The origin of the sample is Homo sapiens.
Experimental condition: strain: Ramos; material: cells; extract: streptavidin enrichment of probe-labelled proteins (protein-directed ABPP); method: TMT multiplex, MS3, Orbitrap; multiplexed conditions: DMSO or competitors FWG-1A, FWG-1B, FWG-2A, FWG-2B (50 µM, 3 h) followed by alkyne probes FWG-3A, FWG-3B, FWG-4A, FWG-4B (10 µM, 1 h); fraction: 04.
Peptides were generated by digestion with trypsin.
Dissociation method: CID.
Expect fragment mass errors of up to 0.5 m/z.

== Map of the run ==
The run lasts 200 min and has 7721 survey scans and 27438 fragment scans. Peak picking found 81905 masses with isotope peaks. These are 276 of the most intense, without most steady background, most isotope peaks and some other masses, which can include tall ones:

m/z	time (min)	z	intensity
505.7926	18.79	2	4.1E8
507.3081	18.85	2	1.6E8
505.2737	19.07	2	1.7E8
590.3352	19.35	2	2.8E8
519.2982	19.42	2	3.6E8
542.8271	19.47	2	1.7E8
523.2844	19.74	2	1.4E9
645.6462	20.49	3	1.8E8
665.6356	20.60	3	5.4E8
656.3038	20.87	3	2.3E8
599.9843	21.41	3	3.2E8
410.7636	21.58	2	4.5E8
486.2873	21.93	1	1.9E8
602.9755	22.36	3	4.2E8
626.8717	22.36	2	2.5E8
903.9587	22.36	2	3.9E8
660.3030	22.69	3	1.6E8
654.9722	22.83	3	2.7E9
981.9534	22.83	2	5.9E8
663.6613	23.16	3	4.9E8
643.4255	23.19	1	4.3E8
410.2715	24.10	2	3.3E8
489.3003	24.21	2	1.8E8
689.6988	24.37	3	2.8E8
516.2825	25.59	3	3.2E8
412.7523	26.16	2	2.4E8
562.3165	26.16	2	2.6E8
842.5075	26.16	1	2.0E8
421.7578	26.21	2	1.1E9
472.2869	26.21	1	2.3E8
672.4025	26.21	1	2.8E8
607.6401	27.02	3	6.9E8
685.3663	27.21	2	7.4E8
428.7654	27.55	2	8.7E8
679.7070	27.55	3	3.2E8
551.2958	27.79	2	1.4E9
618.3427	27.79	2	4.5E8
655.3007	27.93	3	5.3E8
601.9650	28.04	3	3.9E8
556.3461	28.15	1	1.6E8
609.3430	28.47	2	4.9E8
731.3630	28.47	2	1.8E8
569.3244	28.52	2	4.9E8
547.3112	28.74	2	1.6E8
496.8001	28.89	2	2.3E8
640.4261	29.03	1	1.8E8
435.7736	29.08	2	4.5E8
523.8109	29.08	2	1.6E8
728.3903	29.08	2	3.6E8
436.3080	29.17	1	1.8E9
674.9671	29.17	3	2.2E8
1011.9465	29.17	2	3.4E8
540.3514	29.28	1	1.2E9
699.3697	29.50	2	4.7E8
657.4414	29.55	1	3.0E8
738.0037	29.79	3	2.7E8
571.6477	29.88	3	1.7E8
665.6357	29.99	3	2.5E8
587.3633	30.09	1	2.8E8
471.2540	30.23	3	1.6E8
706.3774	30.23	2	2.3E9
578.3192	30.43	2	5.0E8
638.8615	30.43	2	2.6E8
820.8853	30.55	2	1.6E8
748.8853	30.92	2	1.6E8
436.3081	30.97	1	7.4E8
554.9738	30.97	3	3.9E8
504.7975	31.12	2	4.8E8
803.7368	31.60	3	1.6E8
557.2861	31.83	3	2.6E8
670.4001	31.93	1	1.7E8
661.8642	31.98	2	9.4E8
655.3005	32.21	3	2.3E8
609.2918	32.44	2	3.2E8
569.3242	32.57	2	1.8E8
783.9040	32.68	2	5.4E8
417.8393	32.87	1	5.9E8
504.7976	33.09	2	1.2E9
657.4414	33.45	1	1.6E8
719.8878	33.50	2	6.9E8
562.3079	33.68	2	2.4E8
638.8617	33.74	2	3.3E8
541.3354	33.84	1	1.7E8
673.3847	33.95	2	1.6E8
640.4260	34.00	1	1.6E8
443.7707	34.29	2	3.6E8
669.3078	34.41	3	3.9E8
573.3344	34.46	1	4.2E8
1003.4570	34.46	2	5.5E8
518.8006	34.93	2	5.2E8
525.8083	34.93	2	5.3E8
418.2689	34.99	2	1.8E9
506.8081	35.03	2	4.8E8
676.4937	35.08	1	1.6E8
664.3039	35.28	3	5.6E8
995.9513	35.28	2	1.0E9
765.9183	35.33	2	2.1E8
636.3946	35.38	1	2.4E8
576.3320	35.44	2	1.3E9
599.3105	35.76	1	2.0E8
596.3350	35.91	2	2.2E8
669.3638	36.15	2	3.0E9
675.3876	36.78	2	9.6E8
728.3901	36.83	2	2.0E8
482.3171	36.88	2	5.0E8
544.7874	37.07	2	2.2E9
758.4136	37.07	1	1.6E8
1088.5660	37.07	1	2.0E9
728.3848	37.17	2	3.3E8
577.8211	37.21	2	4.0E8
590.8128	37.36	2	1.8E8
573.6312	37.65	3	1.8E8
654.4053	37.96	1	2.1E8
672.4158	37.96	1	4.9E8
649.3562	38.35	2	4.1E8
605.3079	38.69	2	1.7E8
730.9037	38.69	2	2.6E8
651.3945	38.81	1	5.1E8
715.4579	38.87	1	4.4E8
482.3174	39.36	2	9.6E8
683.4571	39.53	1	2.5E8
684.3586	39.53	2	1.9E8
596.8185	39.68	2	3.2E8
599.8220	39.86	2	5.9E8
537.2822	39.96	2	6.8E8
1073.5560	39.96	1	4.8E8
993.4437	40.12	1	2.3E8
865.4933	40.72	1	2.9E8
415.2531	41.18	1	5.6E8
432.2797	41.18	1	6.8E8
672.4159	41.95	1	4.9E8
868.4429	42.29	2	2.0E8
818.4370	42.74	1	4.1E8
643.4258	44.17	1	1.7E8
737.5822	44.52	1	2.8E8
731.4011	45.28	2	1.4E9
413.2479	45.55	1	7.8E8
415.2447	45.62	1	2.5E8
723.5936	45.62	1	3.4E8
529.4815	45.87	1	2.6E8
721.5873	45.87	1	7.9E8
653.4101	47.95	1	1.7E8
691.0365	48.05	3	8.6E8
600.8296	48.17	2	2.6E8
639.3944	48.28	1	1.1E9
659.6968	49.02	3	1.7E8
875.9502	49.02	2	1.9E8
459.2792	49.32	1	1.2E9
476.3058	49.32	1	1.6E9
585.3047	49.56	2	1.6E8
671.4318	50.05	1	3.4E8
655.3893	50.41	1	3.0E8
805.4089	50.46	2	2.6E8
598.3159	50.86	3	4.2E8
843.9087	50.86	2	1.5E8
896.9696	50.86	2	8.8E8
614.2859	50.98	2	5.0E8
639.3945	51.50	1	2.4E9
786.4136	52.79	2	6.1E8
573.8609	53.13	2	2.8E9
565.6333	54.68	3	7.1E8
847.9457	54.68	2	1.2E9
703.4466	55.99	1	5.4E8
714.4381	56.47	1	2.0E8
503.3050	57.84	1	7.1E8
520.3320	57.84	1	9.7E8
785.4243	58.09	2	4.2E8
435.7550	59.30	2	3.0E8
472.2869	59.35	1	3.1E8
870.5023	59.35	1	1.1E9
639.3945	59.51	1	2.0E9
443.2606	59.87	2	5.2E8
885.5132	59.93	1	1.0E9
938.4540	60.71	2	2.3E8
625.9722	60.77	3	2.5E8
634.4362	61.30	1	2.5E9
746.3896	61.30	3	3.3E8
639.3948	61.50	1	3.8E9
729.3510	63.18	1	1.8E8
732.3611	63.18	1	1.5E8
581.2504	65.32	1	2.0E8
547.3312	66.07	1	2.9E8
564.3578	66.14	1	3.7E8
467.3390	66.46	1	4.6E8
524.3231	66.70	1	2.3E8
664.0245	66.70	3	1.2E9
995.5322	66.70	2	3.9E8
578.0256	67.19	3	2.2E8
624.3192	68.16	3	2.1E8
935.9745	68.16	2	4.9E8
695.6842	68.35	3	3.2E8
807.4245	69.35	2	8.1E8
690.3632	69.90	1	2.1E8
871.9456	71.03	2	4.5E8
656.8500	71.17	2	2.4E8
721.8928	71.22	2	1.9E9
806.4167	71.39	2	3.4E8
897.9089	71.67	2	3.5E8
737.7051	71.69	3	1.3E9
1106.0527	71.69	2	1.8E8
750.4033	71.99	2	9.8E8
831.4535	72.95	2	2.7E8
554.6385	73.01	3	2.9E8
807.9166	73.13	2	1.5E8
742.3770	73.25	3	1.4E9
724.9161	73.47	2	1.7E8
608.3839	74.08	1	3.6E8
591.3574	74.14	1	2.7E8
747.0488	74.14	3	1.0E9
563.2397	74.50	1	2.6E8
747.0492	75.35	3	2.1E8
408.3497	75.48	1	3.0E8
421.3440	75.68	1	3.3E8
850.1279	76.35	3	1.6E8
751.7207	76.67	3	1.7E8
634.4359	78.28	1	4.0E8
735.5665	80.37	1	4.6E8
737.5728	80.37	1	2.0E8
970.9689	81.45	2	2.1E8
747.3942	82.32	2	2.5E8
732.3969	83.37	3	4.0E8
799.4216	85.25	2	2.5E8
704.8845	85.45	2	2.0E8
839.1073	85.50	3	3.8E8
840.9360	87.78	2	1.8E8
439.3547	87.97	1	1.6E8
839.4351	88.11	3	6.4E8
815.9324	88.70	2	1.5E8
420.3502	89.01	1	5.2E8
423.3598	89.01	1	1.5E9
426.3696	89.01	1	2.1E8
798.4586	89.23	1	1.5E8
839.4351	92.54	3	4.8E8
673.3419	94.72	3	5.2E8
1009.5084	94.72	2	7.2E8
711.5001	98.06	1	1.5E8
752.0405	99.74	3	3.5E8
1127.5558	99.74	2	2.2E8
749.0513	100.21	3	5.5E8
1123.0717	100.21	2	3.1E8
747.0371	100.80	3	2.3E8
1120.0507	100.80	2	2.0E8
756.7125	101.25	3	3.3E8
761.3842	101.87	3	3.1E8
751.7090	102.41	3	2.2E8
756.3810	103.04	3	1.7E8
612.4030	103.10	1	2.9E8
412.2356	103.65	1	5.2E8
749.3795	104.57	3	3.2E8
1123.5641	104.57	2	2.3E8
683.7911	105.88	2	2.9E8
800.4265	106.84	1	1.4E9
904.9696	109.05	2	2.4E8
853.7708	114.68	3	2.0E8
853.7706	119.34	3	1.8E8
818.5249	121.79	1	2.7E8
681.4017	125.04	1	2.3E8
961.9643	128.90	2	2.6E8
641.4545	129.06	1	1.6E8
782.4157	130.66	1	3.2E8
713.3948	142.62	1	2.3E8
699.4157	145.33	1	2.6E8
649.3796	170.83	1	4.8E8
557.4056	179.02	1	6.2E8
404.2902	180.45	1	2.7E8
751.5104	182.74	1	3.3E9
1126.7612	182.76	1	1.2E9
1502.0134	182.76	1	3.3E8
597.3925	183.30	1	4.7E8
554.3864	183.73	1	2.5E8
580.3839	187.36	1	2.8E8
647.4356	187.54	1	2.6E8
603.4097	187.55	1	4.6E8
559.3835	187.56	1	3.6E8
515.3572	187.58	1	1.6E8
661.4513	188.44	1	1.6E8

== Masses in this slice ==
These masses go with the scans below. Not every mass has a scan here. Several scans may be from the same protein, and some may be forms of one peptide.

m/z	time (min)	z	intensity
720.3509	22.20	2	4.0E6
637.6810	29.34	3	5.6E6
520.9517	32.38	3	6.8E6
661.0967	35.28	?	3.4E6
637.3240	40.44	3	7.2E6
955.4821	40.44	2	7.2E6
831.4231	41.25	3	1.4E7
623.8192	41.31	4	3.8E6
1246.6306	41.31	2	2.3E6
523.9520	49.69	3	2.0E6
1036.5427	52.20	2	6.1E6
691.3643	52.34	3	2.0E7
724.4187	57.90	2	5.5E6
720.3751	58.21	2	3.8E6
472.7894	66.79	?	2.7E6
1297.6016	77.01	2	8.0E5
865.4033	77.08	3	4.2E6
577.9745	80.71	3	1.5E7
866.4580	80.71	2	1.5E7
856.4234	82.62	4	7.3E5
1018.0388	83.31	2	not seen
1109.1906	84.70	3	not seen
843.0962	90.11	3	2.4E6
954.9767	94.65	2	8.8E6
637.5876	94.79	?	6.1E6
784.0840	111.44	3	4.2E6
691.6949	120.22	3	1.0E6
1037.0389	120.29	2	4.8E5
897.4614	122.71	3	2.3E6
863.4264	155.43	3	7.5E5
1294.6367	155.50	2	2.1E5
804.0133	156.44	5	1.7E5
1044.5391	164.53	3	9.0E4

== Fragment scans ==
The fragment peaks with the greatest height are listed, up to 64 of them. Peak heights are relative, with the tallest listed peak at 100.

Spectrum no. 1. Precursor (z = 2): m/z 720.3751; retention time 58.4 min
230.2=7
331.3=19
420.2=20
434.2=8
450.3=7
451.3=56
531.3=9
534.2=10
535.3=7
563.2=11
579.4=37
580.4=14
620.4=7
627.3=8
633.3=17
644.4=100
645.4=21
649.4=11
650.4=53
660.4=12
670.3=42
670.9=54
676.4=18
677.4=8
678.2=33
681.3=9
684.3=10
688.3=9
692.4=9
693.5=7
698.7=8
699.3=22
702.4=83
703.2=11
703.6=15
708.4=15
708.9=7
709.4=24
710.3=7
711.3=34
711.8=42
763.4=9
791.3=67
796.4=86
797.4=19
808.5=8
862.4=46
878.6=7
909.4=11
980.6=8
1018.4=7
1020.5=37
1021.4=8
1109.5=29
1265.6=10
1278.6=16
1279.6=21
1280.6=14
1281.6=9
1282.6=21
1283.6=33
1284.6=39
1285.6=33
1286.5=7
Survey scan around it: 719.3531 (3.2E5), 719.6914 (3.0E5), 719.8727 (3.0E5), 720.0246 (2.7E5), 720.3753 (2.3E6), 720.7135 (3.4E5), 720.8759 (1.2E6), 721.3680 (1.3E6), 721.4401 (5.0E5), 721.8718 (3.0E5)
Possible identities:
1) [TMTpro]-DNFDIAEGVR (confidence 99%)
Labelled peaks: 331.3 y3+, 420.2 b1+, 531.3 y5+, 534.2 b2+, 627.3 y6-NH3+, 644.4 y6+, 645.4 y6+ isotope, 681.3 b3+, 711.8 precursor-H2O++, 796.4 b4+, 797.4 b4+ isotope, 909.4 b5+, 980.6 b6+, 1020.5 y9+, 1021.4 y9+ isotope, 1109.5 b7+, 1265.6 b9+

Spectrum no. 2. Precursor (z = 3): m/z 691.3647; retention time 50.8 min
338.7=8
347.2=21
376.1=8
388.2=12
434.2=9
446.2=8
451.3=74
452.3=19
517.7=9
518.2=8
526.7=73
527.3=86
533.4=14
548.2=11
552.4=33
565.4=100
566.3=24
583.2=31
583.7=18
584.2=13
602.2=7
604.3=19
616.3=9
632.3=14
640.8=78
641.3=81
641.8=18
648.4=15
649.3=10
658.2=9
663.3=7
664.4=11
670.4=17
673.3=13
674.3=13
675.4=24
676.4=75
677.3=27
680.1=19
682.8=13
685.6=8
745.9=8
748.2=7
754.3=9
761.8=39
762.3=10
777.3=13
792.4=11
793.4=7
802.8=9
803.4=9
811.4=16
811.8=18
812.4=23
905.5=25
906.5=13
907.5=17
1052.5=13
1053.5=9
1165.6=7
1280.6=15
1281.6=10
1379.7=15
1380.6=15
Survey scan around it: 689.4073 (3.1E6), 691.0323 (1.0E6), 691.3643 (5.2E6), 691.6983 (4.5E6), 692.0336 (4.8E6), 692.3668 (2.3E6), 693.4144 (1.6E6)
Possible identities:
1) [TMTpro]-EVDEQM[Oxidation]LN[Deamidated]VQNK[TMTpro] (confidence 99%)
Labelled peaks: 347.2 y3++, 434.2 b1+, 451.3 y1+, 452.3 y1+ isotope, 517.7 b6-H2O++, 526.7 b6++, 533.4 b2+, 548.2 y2-NH3+, 565.4 y2+, 566.3 y2+ isotope, 583.2 b7++, 641.3 b8++, 648.4 b3+ or y8++, 675.4 y3-H2O+, 676.4 y3-NH3+, 677.3 y3-NH3+ isotope, 685.6 precursor-H2O+++, 754.3 b10++, 777.3 b4+, 792.4 y4+, 793.4 y4+ isotope, 905.5 b5+, 906.5 b5+ isotope, 907.5 y5+, 1052.5 b6+, 1053.5 b6+ isotope, 1165.6 b7+, 1280.6 b8+, 1281.6 b8+ isotope, 1379.7 b9+, 1380.6 b9+ isotope

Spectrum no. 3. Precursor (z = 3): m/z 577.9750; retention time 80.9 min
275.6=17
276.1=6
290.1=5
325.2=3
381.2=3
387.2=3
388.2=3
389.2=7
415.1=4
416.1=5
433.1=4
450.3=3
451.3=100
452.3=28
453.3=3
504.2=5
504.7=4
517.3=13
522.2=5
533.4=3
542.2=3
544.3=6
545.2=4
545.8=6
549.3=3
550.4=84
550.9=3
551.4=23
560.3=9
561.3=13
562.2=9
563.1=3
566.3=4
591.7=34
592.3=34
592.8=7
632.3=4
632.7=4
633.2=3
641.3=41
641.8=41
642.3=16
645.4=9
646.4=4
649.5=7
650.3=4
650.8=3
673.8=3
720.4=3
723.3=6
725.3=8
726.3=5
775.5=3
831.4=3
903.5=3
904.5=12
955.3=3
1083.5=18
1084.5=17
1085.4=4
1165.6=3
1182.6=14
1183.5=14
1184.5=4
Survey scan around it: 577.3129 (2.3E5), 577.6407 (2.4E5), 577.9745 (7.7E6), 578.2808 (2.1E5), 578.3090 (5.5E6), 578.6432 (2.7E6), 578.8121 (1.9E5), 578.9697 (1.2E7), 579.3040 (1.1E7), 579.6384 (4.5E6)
Possible identities:
1) EGFVEYTEQVVK[TMTpro] (confidence 99%)
Labelled peaks: 275.6 y2++, 389.2 y4++, 433.1 b4+, 451.3 y1+, 452.3 y1+ isotope, 504.2 y6++, 542.2 b9++, 544.3 b5-H2O+, 550.4 y2+, 591.7 b10++, 641.8 b11++, 649.5 y3+, 725.3 b6+, 955.3 b8+, 1083.5 b9+, 1182.6 b10+

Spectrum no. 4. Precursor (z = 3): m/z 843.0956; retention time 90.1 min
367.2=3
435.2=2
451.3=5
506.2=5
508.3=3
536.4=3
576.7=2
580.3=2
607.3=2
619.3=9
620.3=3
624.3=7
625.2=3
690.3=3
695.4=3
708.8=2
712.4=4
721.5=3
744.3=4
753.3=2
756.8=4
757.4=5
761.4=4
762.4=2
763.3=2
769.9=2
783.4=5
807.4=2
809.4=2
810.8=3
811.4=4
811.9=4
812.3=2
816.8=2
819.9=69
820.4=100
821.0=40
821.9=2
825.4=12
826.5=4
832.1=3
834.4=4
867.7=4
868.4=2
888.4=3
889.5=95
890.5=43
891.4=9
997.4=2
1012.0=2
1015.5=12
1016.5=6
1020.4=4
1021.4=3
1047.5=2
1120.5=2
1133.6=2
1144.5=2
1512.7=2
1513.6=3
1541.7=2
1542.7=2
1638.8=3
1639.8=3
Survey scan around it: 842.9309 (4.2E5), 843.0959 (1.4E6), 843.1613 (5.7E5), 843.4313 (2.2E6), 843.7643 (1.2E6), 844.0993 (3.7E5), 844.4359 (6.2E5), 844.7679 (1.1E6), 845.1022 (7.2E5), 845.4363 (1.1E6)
Possible identities:
1) [TMTpro]-AGEQAQPPGDQEPEAVLAM[Oxidation]LR (confidence 99%)
Labelled peaks: 435.2 y3+, 506.2 y4+, 508.3 y9++, 619.3 y5+, 620.3 y5+ isotope, 690.3 b4+, 744.3 b5-NH3+, 756.8 b12++, 761.4 b5+, 819.9 y15++, 889.5 b6+, 890.5 b6+ isotope, 1015.5 y9+, 1016.5 y9+ isotope, 1144.5 y10+, 1512.7 b12+, 1541.7 y14+, 1542.7 y14+ isotope, 1638.8 y15+, 1639.8 y15+ isotope

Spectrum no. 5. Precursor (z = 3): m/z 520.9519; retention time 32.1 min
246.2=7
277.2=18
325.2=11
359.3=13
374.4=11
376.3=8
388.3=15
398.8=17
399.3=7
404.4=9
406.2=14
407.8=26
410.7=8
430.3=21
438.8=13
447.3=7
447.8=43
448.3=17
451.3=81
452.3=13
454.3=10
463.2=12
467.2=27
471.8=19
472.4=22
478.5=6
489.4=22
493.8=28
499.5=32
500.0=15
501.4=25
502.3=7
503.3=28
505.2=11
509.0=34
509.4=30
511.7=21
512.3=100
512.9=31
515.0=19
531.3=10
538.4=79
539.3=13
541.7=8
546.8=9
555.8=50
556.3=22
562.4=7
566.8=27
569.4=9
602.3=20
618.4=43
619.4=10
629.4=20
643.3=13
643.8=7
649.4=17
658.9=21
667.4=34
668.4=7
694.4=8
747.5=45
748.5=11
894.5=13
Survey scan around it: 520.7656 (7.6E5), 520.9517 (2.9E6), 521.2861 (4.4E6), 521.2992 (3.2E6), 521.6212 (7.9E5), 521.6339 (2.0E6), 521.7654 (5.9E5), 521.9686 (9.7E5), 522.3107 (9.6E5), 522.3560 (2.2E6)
Possible identities:
1) [TMTpro]-ALEEM[Oxidation]ESK[TMTpro] (confidence 99%)
Labelled peaks: 374.4 b4++, 376.3 b1+, 407.8 y4++, 447.8 b5++, 451.3 y1+, 452.3 y1+ isotope, 472.4 y5++, 489.4 b2+, 503.3 b6-H2O++, 512.3 b6++, 515.0 precursor-H2O+++, 538.4 y2+, 539.3 y2+ isotope, 546.8 b7-H2O++, 555.8 b7++, 618.4 b3+, 619.4 b3+ isotope, 649.4 y3-H2O+, 667.4 y3+, 668.4 y3+ isotope, 747.5 b4+, 748.5 b4+ isotope, 894.5 b5+

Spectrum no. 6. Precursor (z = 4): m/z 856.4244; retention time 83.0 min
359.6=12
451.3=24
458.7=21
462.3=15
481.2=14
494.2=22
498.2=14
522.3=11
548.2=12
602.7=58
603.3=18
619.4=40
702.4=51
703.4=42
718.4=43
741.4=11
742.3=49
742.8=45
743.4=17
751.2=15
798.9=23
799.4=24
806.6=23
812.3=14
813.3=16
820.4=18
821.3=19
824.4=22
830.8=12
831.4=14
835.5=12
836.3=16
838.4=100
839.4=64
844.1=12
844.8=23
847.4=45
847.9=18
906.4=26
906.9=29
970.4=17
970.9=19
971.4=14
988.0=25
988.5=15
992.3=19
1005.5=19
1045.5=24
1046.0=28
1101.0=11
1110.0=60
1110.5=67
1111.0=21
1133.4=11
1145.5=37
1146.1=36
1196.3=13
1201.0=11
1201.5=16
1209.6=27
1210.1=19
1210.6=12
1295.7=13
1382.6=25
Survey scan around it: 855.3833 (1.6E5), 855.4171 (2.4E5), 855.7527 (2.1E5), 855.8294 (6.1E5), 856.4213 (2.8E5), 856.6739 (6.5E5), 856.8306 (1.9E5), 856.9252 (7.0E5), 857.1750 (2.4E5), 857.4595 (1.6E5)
Possible identities:
1) [TMTpro]-DQAVESAQAEDYSQLPGEDHILEHLPAR (confidence 99%)
Labelled peaks: 548.2 b2+, 619.4 b3+, 718.4 b4+, 742.3 y13++, 799.4 y14++, 830.8 y22+++, 835.5 y7+, 847.4 b5+, 906.9 y16++, 970.9 b15++, 988.0 y17++, 1005.5 b7+, 1046.0 y18++, 1110.5 y19++, 1133.4 b8+, 1145.5 y20++, 1209.6 y21++

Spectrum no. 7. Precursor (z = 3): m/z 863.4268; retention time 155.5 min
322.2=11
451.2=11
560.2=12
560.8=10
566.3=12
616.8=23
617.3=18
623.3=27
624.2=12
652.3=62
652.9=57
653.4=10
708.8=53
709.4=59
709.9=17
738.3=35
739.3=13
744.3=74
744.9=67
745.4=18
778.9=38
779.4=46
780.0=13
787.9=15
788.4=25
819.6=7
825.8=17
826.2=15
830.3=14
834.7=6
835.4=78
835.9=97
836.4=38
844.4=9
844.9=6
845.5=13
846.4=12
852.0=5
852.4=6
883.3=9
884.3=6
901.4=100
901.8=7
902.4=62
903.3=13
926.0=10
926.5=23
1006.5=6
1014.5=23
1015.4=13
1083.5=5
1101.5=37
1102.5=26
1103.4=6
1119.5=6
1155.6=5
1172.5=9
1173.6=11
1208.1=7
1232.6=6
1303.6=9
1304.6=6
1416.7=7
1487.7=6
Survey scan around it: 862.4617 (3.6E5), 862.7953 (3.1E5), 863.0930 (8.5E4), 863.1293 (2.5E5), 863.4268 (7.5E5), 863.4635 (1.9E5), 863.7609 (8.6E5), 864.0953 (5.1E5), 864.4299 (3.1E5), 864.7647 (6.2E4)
Possible identities:
1) [TMTpro]-EAQEDELLALASIYDGDEFR (confidence 99%)
Labelled peaks: 322.2 y2+, 451.2 y3+, 560.2 b7++, 566.3 y4+, 616.8 b8++, 623.3 y5+, 624.2 y5+ isotope, 652.3 b9++, 709.4 b10++, 738.3 y6+, 739.3 y6+ isotope, 744.9 b11++, 778.9 b12-H2O++, 788.4 b12++, 835.4 b13-H2O++, 844.4 b13++, 883.3 y7-H2O+, 901.4 y7+, 926.5 b14++, 1006.5 b6+, 1014.5 y8+, 1015.4 y8+ isotope, 1083.5 y9-H2O+, 1101.5 y9+, 1119.5 b7+, 1155.6 y10-NH3+, 1172.5 y10+, 1208.1 b19++, 1232.6 b8+, 1303.6 b9+, 1304.6 b9+ isotope, 1416.7 b10+, 1487.7 b11+

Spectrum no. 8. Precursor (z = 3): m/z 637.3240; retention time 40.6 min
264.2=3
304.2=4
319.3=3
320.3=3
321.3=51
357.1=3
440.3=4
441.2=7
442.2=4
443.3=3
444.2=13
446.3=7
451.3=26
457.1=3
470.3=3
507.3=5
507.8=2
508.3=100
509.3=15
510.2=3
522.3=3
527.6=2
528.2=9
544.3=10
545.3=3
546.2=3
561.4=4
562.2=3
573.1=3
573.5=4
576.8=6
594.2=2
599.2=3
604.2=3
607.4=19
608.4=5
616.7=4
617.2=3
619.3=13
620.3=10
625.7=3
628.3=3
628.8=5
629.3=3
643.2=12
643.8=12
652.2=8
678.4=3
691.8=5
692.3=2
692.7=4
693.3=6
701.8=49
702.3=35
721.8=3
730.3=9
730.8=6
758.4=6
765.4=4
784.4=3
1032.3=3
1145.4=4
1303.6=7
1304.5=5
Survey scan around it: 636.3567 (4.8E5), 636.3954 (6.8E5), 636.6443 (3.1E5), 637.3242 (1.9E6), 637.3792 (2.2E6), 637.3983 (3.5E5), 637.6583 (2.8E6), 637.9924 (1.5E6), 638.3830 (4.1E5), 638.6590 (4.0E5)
Possible identities:
1) ENVNATENC[Carbamidomethyl]ISAVGK[TMTpro] (confidence 99%)
Labelled peaks: 304.2 y3++, 451.3 y1+, 457.1 b4+, 508.3 y2+, 509.3 y2+ isotope, 528.2 b5+, 576.8 y8++, 607.4 y3+, 608.4 y3+ isotope, 616.7 b11++, 643.2 b12-H2O++, 678.4 y4+, 691.8 y10++, 701.8 b13++, 730.3 b14++, 758.4 b7+, 765.4 y5+, 784.4 y12++, 1032.3 b9+, 1145.4 b10+, 1303.6 b12+, 1304.5 b12+ isotope

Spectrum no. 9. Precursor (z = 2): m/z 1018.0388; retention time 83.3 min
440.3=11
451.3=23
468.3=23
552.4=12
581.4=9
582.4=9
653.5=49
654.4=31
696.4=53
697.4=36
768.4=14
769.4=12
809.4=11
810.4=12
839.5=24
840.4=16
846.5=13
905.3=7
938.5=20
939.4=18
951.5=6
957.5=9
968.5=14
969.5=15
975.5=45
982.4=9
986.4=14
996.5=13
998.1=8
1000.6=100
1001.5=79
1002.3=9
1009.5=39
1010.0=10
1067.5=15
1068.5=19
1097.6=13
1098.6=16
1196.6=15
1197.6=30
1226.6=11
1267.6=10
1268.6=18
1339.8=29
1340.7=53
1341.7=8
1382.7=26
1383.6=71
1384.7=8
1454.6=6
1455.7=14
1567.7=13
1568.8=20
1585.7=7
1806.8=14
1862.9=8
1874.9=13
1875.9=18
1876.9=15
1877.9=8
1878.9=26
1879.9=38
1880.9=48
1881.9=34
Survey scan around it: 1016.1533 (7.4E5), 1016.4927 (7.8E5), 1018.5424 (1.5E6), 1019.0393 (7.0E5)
Possible identities:
1) [TMTpro]-YLDLEEEADTTK[TMTpro] (confidence 99%)
Labelled peaks: 440.3 a1+, 451.3 y1+, 468.3 b1+, 552.4 y2+, 581.4 b2+, 653.5 y3+, 696.4 b3+, 768.4 y4+, 809.4 b4+, 839.5 y5+, 840.4 y5+ isotope, 938.5 b5+, 951.5 y6-NH3+, 968.5 y6+, 1009.5 precursor-H2O++, 1067.5 b6+, 1097.6 y7+, 1196.6 b7+, 1226.6 y8+, 1267.6 b8+, 1339.8 y9+, 1382.7 b9+, 1454.6 y10+, 1455.7 a10+, 1567.7 y11+

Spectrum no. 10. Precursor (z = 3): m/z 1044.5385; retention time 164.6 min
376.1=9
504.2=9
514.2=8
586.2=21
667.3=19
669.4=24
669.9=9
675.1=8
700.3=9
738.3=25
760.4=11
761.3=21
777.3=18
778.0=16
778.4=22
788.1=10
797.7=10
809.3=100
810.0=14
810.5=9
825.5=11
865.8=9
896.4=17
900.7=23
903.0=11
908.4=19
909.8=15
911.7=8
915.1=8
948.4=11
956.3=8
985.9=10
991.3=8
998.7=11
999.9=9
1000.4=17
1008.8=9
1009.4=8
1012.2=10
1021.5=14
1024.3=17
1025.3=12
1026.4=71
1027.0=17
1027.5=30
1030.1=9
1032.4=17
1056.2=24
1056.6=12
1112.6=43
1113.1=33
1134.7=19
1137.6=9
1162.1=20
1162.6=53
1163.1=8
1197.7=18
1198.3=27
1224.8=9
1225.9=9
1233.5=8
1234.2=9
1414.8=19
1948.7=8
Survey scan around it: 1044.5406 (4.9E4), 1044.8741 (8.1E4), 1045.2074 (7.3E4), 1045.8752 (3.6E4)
Possible identities:
1) [TMTpro]-APLPAAAEAQLESDDDVLLVAAYEAER (confidence 99%)
Labelled peaks: 376.1 b1+, 504.2 y4+, 586.2 b3+, 667.3 y5+, 669.4 b11++, 675.1 y12++, 738.3 y6+, 777.3 b13++, 809.3 y7+, 825.5 b6+, 896.4 b7+, 908.4 y8+, 1009.4 y18-H2O++, 1021.5 y9+, 1056.2 b18++, 1112.6 b19++, 1134.7 y10+, 1162.6 b20++, 1197.7 b21++, 1233.5 y11+ or b22++, 1414.8 b25++

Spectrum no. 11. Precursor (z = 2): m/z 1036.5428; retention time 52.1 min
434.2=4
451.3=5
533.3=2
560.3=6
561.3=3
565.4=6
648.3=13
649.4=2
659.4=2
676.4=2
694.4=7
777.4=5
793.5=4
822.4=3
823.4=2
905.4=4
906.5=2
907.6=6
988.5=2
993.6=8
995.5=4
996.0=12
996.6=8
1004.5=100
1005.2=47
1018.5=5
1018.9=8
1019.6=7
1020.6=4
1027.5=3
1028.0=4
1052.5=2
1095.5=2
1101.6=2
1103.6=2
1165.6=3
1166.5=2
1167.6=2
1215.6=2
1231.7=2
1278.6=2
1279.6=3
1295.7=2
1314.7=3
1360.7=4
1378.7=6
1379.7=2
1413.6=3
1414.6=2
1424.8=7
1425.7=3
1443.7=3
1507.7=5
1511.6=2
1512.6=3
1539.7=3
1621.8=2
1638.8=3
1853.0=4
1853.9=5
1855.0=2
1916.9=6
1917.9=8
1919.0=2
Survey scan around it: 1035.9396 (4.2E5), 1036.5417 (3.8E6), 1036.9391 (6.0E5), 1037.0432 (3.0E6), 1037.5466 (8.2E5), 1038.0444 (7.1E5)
Same neutral mass as scan 2, in a different charge state. A modification may sit on another residue here, which would move the fragments between the two sites. Recurring here: scan 2's b2+, b4+, b5+, b6+, b7+, y1+, y2+ and y5+.
Possible identities:
1) [TMTpro]-EVDEQM[Oxidation]LNVQ[Deamidated]NK[TMTpro] (confidence 98%)
Labelled peaks: 434.2 b1+, 451.3 y1+, 533.3 b2+, 565.4 y2+, 648.3 b3+, 649.4 b3+ isotope, 676.4 y3-H2O+, 694.4 y3+, 777.4 b4+, 793.5 y4+, 905.4 b5+, 906.5 b5+ isotope, 907.6 y5+, 1027.5 precursor-H2O++, 1052.5 b6+, 1165.6 b7+, 1166.5 b7+ isotope, 1167.6 y7+, 1278.6 y8-NH3+, 1279.6 b8+, 1295.7 y8+, 1360.7 b9-H2O+, 1378.7 b9+, 1379.7 b9+ isotope, 1424.8 y9+, 1425.7 y9+ isotope, 1507.7 b10+, 1539.7 y10+, 1638.8 y11+

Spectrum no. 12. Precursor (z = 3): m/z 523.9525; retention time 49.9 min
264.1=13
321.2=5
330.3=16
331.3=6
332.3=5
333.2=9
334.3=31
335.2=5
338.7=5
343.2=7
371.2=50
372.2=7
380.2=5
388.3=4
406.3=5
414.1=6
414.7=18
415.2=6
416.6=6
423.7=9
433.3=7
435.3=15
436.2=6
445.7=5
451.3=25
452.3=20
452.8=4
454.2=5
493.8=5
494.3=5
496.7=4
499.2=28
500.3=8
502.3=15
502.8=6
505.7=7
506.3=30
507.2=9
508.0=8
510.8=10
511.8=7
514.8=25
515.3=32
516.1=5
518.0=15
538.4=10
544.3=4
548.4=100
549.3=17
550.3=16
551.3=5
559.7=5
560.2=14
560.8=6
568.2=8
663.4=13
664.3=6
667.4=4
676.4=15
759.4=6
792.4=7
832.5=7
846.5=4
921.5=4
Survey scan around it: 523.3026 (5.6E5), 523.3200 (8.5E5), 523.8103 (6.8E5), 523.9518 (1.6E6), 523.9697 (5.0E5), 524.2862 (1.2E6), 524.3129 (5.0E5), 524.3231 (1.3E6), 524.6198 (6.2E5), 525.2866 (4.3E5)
Possible identities:
1) [TMTpro]-MLVMQDPIYR (confidence 80%)
Labelled peaks: 321.2 y2-NH3+, 451.3 y3+, 518.0 precursor-H2O+++, 548.4 y4+, 560.2 b7++, 663.4 y5+, 664.3 y5+ isotope

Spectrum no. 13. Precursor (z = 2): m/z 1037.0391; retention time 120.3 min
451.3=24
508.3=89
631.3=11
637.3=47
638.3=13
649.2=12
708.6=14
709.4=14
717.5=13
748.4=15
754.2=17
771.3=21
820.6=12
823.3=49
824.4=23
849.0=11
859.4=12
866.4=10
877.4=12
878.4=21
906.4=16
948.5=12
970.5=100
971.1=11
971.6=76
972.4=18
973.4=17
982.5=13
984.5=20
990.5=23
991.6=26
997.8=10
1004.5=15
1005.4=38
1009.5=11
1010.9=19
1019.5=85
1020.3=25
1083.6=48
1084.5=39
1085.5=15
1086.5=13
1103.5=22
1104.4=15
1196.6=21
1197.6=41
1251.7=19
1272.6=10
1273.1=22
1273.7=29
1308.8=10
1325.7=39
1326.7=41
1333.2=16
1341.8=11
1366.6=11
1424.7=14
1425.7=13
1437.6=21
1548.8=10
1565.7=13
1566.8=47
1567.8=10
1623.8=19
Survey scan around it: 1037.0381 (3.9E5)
Possible identities:
1) VGEVTYVELLM[Oxidation]DAEGK[TMTpro] (confidence 99%)
Labelled peaks: 451.3 y1+, 508.3 y2+, 631.3 b6-H2O+, 637.3 y3+, 638.3 y3+ isotope, 649.2 b6+, 748.4 b7+, 823.3 y5+, 824.4 y5+ isotope, 859.4 b8-H2O+, 877.4 b8+, 970.5 y6+, 990.5 b9+, 1083.6 y7+, 1084.5 y7+ isotope, 1103.5 b10+, 1104.4 b10+ isotope, 1196.6 y8+, 1325.7 y9+, 1326.7 y9+ isotope, 1424.7 y10+, 1425.7 y10+ isotope, 1565.7 b14+

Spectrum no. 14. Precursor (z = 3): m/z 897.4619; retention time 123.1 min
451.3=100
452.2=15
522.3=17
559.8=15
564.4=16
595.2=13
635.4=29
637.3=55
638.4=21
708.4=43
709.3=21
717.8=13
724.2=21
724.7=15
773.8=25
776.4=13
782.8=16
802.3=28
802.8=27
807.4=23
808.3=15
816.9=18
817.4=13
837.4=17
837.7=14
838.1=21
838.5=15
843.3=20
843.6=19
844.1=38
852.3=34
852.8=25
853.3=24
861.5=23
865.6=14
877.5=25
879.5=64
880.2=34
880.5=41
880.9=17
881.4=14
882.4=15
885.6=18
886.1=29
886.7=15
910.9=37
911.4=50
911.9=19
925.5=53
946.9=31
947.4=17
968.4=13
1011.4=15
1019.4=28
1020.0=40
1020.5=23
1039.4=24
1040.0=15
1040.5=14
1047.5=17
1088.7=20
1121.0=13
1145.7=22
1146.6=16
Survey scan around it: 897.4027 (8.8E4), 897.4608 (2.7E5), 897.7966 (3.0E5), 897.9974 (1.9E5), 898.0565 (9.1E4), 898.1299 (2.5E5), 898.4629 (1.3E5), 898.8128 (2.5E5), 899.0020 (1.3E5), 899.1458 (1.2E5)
Possible identities: unidentified

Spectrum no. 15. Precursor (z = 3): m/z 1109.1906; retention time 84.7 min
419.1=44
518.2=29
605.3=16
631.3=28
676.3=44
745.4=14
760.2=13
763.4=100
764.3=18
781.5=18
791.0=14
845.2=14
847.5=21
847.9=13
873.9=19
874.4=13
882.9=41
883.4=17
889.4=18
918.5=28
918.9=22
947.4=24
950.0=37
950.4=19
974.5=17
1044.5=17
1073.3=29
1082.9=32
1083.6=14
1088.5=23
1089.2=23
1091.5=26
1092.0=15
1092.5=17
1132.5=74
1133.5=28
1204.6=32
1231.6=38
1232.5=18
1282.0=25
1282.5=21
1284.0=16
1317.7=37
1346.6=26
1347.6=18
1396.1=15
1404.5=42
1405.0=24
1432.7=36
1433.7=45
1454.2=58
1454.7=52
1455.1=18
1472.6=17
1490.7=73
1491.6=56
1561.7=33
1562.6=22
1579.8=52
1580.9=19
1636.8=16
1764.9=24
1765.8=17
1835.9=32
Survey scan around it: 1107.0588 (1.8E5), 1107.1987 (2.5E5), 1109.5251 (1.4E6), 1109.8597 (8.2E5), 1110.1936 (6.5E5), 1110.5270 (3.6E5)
Possible identities:
1) [TMTpro]-TAQASPNTELDFGGAAGSDVDQEEIVDER (confidence 99%)
Labelled peaks: 419.1 y3+, 518.2 y4+, 605.3 b3+, 631.3 y5+, 676.3 b4+, 745.4 b5-H2O+, 760.2 y6+, 763.4 b5+, 764.3 b5+ isotope, 781.5 y14++, 847.5 b14++, 873.9 y17++, 882.9 b15++, 889.4 y7+, 918.5 b16++, 947.4 y18++, 974.5 b7+, 1088.5 b20-H2O++, 1132.5 y9+, 1133.5 y9+ isotope, 1204.6 b9+, 1231.6 y10+, 1232.5 y10+ isotope, 1282.0 y24++, 1284.0 b23++, 1317.7 b10+, 1346.6 y11+, 1347.6 y11+ isotope, 1404.5 b25++, 1432.7 b11+, 1433.7 y12+, 1454.2 b26++, 1472.6 y13-H2O+, 1490.7 y13+, 1491.6 y13+ isotope, 1561.7 y14+, 1562.6 y14+ isotope, 1579.8 b12+, 1580.9 b12+ isotope, 1636.8 b13+, 1764.9 b15+, 1765.8 b15+ isotope, 1835.9 b16+

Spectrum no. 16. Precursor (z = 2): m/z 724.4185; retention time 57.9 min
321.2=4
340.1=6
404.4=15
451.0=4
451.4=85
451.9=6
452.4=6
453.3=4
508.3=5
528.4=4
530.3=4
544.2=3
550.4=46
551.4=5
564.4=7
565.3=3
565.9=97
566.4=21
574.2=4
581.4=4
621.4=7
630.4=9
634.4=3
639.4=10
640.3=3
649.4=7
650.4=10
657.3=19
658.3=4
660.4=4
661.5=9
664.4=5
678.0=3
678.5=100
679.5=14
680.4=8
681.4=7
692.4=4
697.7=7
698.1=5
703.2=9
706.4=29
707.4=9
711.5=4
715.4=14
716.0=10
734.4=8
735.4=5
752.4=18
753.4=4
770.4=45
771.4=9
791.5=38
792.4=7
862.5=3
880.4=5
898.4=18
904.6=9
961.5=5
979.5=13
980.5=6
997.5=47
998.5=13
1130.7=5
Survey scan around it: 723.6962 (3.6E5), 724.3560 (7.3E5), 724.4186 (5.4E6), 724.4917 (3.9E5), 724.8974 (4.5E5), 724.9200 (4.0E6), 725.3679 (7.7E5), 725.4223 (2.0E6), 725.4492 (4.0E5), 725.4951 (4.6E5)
Possible identities:
1) STEPELIQVK[TMTpro] (confidence 99%)
Labelled peaks: 451.4 y1+, 544.2 b5+, 550.4 y2+, 551.4 y2+ isotope, 565.9 y7++, 630.4 y8++, 639.4 b6-H2O+, 640.3 b6-H2O+ isotope, 657.3 b6+, 658.3 b6+ isotope, 660.4 y3-H2O+, 661.5 y3-NH3+, 678.5 y3+, 679.5 y3+ isotope, 715.4 precursor-H2O++, 752.4 b7-H2O+, 753.4 b7-H2O+ isotope, 770.4 b7+, 771.4 b7+ isotope, 791.5 y4+, 792.4 y4+ isotope, 880.4 b8-H2O+, 898.4 b8+, 904.6 y5+, 979.5 b9-H2O+, 997.5 b9+, 998.5 b9+ isotope, 1130.7 y7+

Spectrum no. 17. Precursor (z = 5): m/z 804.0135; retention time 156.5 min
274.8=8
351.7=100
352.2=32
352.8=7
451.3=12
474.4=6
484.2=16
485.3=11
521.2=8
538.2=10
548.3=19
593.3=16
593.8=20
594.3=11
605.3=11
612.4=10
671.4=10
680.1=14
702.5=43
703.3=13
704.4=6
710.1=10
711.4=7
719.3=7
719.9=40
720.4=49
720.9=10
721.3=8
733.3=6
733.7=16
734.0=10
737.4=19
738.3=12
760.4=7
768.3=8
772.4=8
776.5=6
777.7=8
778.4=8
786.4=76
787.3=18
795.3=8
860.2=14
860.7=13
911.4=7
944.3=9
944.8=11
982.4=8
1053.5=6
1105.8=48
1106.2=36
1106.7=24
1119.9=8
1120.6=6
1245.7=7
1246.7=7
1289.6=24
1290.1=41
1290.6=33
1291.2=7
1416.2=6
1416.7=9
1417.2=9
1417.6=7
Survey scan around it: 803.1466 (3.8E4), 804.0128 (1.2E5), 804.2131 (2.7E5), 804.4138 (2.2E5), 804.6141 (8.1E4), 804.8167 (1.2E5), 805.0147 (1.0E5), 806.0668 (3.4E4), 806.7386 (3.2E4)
Possible identities:
1) [Acetyl]-AAGVEAAAEVAATEIK[TMTpro]M[Oxidation]EEESGAPGVPSGNGAPGPK[TMTpro] (confidence 90%)
Labelled peaks: 274.8 y2++, 351.7 y4++, 451.3 y1+, 548.3 y2+, 593.3 y10++, 605.3 y3+, 612.4 b7+, 671.4 y12++, 702.5 y4+, 703.3 y4+ isotope, 719.9 y13++, 911.4 b10+, 944.8 y7+, 982.4 b11+, 1053.5 b12+, 1290.1 b23++, 1416.7 b26++

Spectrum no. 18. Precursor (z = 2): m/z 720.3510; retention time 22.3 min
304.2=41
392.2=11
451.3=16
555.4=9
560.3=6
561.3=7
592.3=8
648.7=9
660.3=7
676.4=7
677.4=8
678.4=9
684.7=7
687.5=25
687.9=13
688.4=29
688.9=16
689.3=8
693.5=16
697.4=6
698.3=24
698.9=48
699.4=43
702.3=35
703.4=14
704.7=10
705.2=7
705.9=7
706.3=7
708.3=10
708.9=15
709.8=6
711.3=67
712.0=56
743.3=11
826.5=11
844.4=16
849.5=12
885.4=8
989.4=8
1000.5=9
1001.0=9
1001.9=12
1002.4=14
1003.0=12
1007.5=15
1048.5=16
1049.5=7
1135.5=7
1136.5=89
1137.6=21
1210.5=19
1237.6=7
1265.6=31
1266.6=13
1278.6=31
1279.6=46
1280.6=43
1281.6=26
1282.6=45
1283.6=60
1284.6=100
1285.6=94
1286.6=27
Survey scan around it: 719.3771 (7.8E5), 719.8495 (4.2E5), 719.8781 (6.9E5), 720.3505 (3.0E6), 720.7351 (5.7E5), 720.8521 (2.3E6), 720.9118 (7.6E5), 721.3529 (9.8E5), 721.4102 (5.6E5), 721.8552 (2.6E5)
Possible identities:
1) [TMTpro]-SYSTTYEER (confidence 90%)
Labelled peaks: 304.2 y2+, 392.2 b1+, 555.4 b2+, 697.4 y5+, 711.3 precursor-H2O++, 743.3 b4+, 826.5 b5-H2O+, 844.4 b5+, 885.4 y7+, 989.4 b6-H2O+, 1007.5 b6+, 1048.5 y8+, 1049.5 y8+ isotope, 1136.5 b7+, 1137.6 b7+ isotope, 1237.6 a8+, 1265.6 b8+, 1266.6 b8+ isotope

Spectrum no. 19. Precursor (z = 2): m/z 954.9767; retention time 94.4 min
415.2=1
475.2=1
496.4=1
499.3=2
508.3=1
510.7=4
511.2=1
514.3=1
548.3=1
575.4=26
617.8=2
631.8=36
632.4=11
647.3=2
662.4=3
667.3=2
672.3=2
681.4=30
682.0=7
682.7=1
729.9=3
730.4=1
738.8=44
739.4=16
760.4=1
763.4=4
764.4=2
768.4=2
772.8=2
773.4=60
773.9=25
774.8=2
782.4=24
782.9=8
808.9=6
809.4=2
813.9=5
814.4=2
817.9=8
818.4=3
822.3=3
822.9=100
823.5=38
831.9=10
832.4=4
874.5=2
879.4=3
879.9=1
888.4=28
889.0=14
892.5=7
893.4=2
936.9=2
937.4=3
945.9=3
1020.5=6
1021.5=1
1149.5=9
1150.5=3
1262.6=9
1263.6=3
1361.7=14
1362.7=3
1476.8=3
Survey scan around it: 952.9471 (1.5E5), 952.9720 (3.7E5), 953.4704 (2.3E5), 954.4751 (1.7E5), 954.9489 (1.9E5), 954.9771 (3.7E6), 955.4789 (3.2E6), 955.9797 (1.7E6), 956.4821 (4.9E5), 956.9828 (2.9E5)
Possible identities:
1) [TMTpro]-GHYTEGAELVDSVLD (confidence 99%)
Labelled peaks: 499.3 b2+, 510.7 b7++, 548.3 y5+, 575.4 b8++, 631.8 b9++, 647.3 y6+, 662.4 b3+, 681.4 b10++, 738.8 b11++, 763.4 b4+, 764.4 b4+ isotope, 773.4 b12-H2O++, 782.4 b12++, 822.9 b13-H2O++, 831.9 b13++, 874.5 b5-H2O+, 888.4 b14++, 892.5 b5+, 893.4 b5+ isotope, 945.9 precursor-H2O++, 1020.5 b7+, 1021.5 b7+ isotope, 1149.5 b8+, 1150.5 b8+ isotope, 1262.6 b9+, 1263.6 b9+ isotope, 1361.7 b10+, 1362.7 b10+ isotope, 1476.8 b11+

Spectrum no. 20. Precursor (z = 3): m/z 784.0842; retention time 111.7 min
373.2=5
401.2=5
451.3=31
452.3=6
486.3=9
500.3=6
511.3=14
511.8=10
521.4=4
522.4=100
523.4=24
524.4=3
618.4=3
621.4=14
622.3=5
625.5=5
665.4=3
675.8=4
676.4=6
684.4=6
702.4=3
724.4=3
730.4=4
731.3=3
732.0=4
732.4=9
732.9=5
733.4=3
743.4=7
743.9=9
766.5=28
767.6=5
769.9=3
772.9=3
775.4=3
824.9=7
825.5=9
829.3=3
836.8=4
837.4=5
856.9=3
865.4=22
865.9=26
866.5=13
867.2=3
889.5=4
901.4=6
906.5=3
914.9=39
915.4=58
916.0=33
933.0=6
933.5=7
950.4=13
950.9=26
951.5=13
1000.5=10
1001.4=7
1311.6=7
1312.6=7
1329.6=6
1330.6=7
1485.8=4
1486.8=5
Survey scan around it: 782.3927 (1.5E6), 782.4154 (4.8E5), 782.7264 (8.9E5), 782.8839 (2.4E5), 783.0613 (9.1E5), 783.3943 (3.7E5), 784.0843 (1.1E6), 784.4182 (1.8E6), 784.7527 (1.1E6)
Possible identities:
1) [TMTpro]-ITVGNDHFC[Carbamidomethyl]VSTPERRR via the M+2 peak (confidence 60%)
Labelled peaks: 451.3 y7++, 521.4 b7++, 618.4 b3+, 724.4 b10++, 837.4 y13++, 865.9 y14++, 867.2 b13++, 901.4 y7+, 915.4 y15++, 1000.5 y8+ or b15-H2O++, 1330.6 b9-H2O+

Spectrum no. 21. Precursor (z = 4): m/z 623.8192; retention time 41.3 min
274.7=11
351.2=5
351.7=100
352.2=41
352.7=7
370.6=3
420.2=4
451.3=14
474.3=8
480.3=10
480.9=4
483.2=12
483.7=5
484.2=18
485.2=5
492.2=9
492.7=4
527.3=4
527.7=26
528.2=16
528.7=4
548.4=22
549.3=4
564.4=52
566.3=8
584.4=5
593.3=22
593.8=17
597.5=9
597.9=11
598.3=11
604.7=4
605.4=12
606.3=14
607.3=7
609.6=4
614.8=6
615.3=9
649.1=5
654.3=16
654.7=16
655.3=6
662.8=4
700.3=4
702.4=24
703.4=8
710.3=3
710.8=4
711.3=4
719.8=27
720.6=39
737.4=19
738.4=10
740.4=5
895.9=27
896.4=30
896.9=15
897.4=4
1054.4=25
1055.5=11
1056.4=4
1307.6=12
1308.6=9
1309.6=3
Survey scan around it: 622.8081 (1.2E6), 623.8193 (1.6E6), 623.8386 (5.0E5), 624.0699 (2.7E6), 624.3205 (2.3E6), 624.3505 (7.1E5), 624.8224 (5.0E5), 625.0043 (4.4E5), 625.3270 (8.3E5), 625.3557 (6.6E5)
Against scan 17, the neutral mass is about 1523.78 Da lighter. Shared peaks include scan 17's y1+, y2+, y2++, y3+, y4+, y4++, y10++ and y13++. Moved by the same mass, divided by the ion's charge: that scan's b23++ to 527.7 (b7++ here).
Possible identities:
1) [TMTpro]-M[Oxidation]EEESGAPGVPSGNGAPGPK[TMTpro] (confidence 90%)
Labelled peaks: 274.7 y2++, 351.7 y4++, 451.3 y1+, 527.7 b7++, 548.4 y2+, 549.3 y2+ isotope, 584.4 y10-H2O++, 593.3 y10++, 605.4 y3+, 654.3 b10++, 702.4 y4+, 703.4 y4+ isotope, 710.3 b3+, 719.8 y13++, 737.4 b12-H2O++, 896.4 b16++, 1054.4 b7+, 1055.5 b7+ isotope, 1307.6 b10+, 1308.6 b10+ isotope

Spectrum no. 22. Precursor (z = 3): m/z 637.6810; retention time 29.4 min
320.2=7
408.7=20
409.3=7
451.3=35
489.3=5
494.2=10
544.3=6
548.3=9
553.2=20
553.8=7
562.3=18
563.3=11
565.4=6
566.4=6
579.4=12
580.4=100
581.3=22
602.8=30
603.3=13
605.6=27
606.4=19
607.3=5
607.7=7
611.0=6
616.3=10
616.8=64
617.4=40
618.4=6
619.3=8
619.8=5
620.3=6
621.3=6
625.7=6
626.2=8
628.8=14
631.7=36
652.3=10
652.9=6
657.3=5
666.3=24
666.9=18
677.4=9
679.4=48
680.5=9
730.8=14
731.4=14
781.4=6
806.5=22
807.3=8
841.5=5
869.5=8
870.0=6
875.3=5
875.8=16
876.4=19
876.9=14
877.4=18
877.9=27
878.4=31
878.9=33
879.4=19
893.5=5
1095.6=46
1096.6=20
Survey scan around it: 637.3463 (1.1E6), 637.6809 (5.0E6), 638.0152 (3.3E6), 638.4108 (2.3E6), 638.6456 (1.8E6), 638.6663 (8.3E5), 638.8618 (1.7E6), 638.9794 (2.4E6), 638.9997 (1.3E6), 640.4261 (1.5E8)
Possible identities:
1) [TMTpro]-STLAESSDHVEK[TMTpro] (confidence 99%)
Labelled peaks: 408.7 y4++, 451.3 y1+, 544.3 y7-H2O++, 548.3 b8++, 553.2 y7++, 562.3 y2-H2O+, 580.4 y2+, 581.3 y2+ isotope, 616.8 b9++, 631.7 precursor-H2O+++, 657.3 b10-H2O++, 666.3 b10++, 677.4 b4+, 679.4 y3+, 680.5 y3+ isotope, 730.8 b11++, 806.5 b5+, 807.3 b5+ isotope, 893.5 b6+, 1095.6 b8+, 1096.6 b8+ isotope

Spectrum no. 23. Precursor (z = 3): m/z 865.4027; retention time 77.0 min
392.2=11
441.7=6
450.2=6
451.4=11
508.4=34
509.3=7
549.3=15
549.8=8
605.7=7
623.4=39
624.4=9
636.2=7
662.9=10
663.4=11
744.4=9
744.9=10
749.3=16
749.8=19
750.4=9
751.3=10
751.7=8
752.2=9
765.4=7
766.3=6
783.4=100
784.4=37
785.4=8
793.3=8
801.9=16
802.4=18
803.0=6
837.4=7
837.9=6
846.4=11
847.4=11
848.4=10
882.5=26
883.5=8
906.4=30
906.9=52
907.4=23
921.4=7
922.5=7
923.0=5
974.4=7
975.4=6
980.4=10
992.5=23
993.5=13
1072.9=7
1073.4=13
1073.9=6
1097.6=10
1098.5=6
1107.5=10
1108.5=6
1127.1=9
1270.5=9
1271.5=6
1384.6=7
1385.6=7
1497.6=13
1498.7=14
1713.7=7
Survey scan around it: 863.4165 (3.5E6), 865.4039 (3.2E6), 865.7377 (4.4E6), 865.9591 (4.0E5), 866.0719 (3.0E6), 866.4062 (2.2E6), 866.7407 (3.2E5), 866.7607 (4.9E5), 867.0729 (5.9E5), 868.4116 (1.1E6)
Possible identities:
1) TGGAYGEDLGADYNLSQVC[Carbamidomethyl]DGK[TMTpro] (confidence 99%)
Labelled peaks: 392.2 y4++, 441.7 y5++, 450.2 b5+, 451.4 y1+, 508.4 y2+, 509.3 y2+ isotope, 549.3 y7++, 605.7 y8++, 623.4 y3+, 624.4 y3+ isotope, 636.2 b7+, 662.9 y9++, 744.4 y10++, 749.8 b15++, 751.3 b8+, 765.4 y4-H2O+, 783.4 y4+, 784.4 y4+ isotope, 801.9 y11++, 837.4 y12++, 846.4 b9-H2O+, 882.5 y5+, 883.5 y5+ isotope, 906.9 b18++, 921.4 b10+, 922.5 y14++, 974.4 b11-H2O+, 980.4 y15++, 992.5 b11+, 993.5 b11+ isotope, 1073.4 y17++, 1097.6 y7+, 1098.5 y7+ isotope, 1107.5 b12+, 1108.5 b12+ isotope, 1270.5 b13+, 1271.5 b13+ isotope, 1384.6 b14+, 1385.6 b14+ isotope, 1497.6 b15+, 1498.7 b15+ isotope

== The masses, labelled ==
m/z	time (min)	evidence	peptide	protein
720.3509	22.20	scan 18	[TMTpro]-SYSTTYEER	SLC1A5
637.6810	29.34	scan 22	[TMTpro]-STLAESSDHVEK[TMTpro]	BRAT1
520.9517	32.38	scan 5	[TMTpro]-ALEEM[Oxidation]ESK[TMTpro]	RNF14
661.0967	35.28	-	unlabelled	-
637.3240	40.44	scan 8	ENVNATENC[Carbamidomethyl]ISAVGK[TMTpro]	IPO5
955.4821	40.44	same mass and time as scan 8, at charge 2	ENVNATENC[Carbamidomethyl]ISAVGK[TMTpro]	IPO5
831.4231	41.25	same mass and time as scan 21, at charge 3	[TMTpro]-M[Oxidation]EEESGAPGVPSGNGAPGPK[TMTpro]	HNRNPM
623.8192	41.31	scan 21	[TMTpro]-M[Oxidation]EEESGAPGVPSGNGAPGPK[TMTpro]	HNRNPM
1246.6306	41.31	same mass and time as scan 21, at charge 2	[TMTpro]-M[Oxidation]EEESGAPGVPSGNGAPGPK[TMTpro]	HNRNPM
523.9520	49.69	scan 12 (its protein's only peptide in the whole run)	[TMTpro]-MLVMQDPIYR (uncertain)	NOS1AP, if the peptide is right (rests on one peptide)
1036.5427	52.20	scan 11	[TMTpro]-EVDEQM[Oxidation]LNVQ[Deamidated]NK[TMTpro]	TUBB (or a close relative)
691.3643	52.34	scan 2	[TMTpro]-EVDEQM[Oxidation]LN[Deamidated]VQNK[TMTpro]	TUBB (or a close relative)
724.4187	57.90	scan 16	STEPELIQVK[TMTpro]	SLC1A5
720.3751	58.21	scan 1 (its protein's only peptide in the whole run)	[TMTpro]-DNFDIAEGVR	OAS2 (rests on one peptide)
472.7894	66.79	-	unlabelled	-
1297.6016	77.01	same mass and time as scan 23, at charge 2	TGGAYGEDLGADYNLSQVC[Carbamidomethyl]DGK[TMTpro]	FASN
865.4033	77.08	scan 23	TGGAYGEDLGADYNLSQVC[Carbamidomethyl]DGK[TMTpro]	FASN
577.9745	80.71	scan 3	EGFVEYTEQVVK[TMTpro]	IPO5 (or a close relative)
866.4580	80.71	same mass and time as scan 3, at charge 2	EGFVEYTEQVVK[TMTpro]	IPO5 (or a close relative)
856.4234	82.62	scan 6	[TMTpro]-DQAVESAQAEDYSQLPGEDHILEHLPAR	PNPLA2
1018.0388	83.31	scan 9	[TMTpro]-YLDLEEEADTTK[TMTpro]	BAG5
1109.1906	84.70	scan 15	[TMTpro]-TAQASPNTELDFGGAAGSDVDQEEIVDER	RNF14
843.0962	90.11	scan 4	[TMTpro]-AGEQAQPPGDQEPEAVLAM[Oxidation]LR	BRAT1
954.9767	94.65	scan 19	[TMTpro]-GHYTEGAELVDSVLD	TUBB (or a close relative)
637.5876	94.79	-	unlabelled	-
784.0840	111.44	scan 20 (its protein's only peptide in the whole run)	[TMTpro]-ITVGNDHFC[Carbamidomethyl]VSTPERRR via the M+2 peak (uncertain)	ZNF318, if the peptide is right (rests on one peptide)
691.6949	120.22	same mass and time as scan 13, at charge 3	VGEVTYVELLM[Oxidation]DAEGK[TMTpro]	HNRNPM
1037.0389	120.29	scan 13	VGEVTYVELLM[Oxidation]DAEGK[TMTpro]	HNRNPM
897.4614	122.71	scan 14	unlabelled	-
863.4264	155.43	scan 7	[TMTpro]-EAQEDELLALASIYDGDEFR	RNF14
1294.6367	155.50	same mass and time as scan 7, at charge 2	[TMTpro]-EAQEDELLALASIYDGDEFR	RNF14
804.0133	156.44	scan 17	[Acetyl]-AAGVEAAAEVAATEIK[TMTpro]M[Oxidation]EEESGAPGVPSGNGAPGPK[TMTpro]	HNRNPM
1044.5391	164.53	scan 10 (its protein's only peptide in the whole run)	[TMTpro]-APLPAAAEAQLESDDDVLLVAAYEAER	FANCM (rests on one peptide)

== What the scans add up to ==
- Scans 2, 11 and 19: 2 peptides of Tubulin beta chain (TUBB, P07437). These scans cover residues 104-118 and 325-336 of its 444 residues. Each could also come from a close relative.
- Scans 3 and 8: 2 peptides of Importin-5 (IPO5, O00410). These scans cover residues 694-705 and 964-978 of its 1097 residues. 1 of the peptides could also come from a close relative.
- Scans 4 and 22: 2 peptides of Integrator complex assembly factor BRAT1 (BRAT1, Q6PJG6). These scans cover residues 757-777 and 786-797 of its 821 residues.
- Scans 5, 7 and 15: 3 peptides of E3 ubiquitin-protein ligase RNF14 (RNF14, Q9UBS8). These scans cover residues 7-26, 158-186 and 387-394 of its 474 residues.
- Scans 13, 17 and 21: 3 peptides of Heterogeneous nuclear ribonucleoprotein M (HNRNPM, P52272). These scans cover residues 2-37 and 95-110 of its 730 residues.
- Scans 16 and 18: 2 peptides of Neutral amino acid transporter B(0) (SLC1A5, Q15758). These scans cover residues 203-211 and 493-502 of its 541 residues.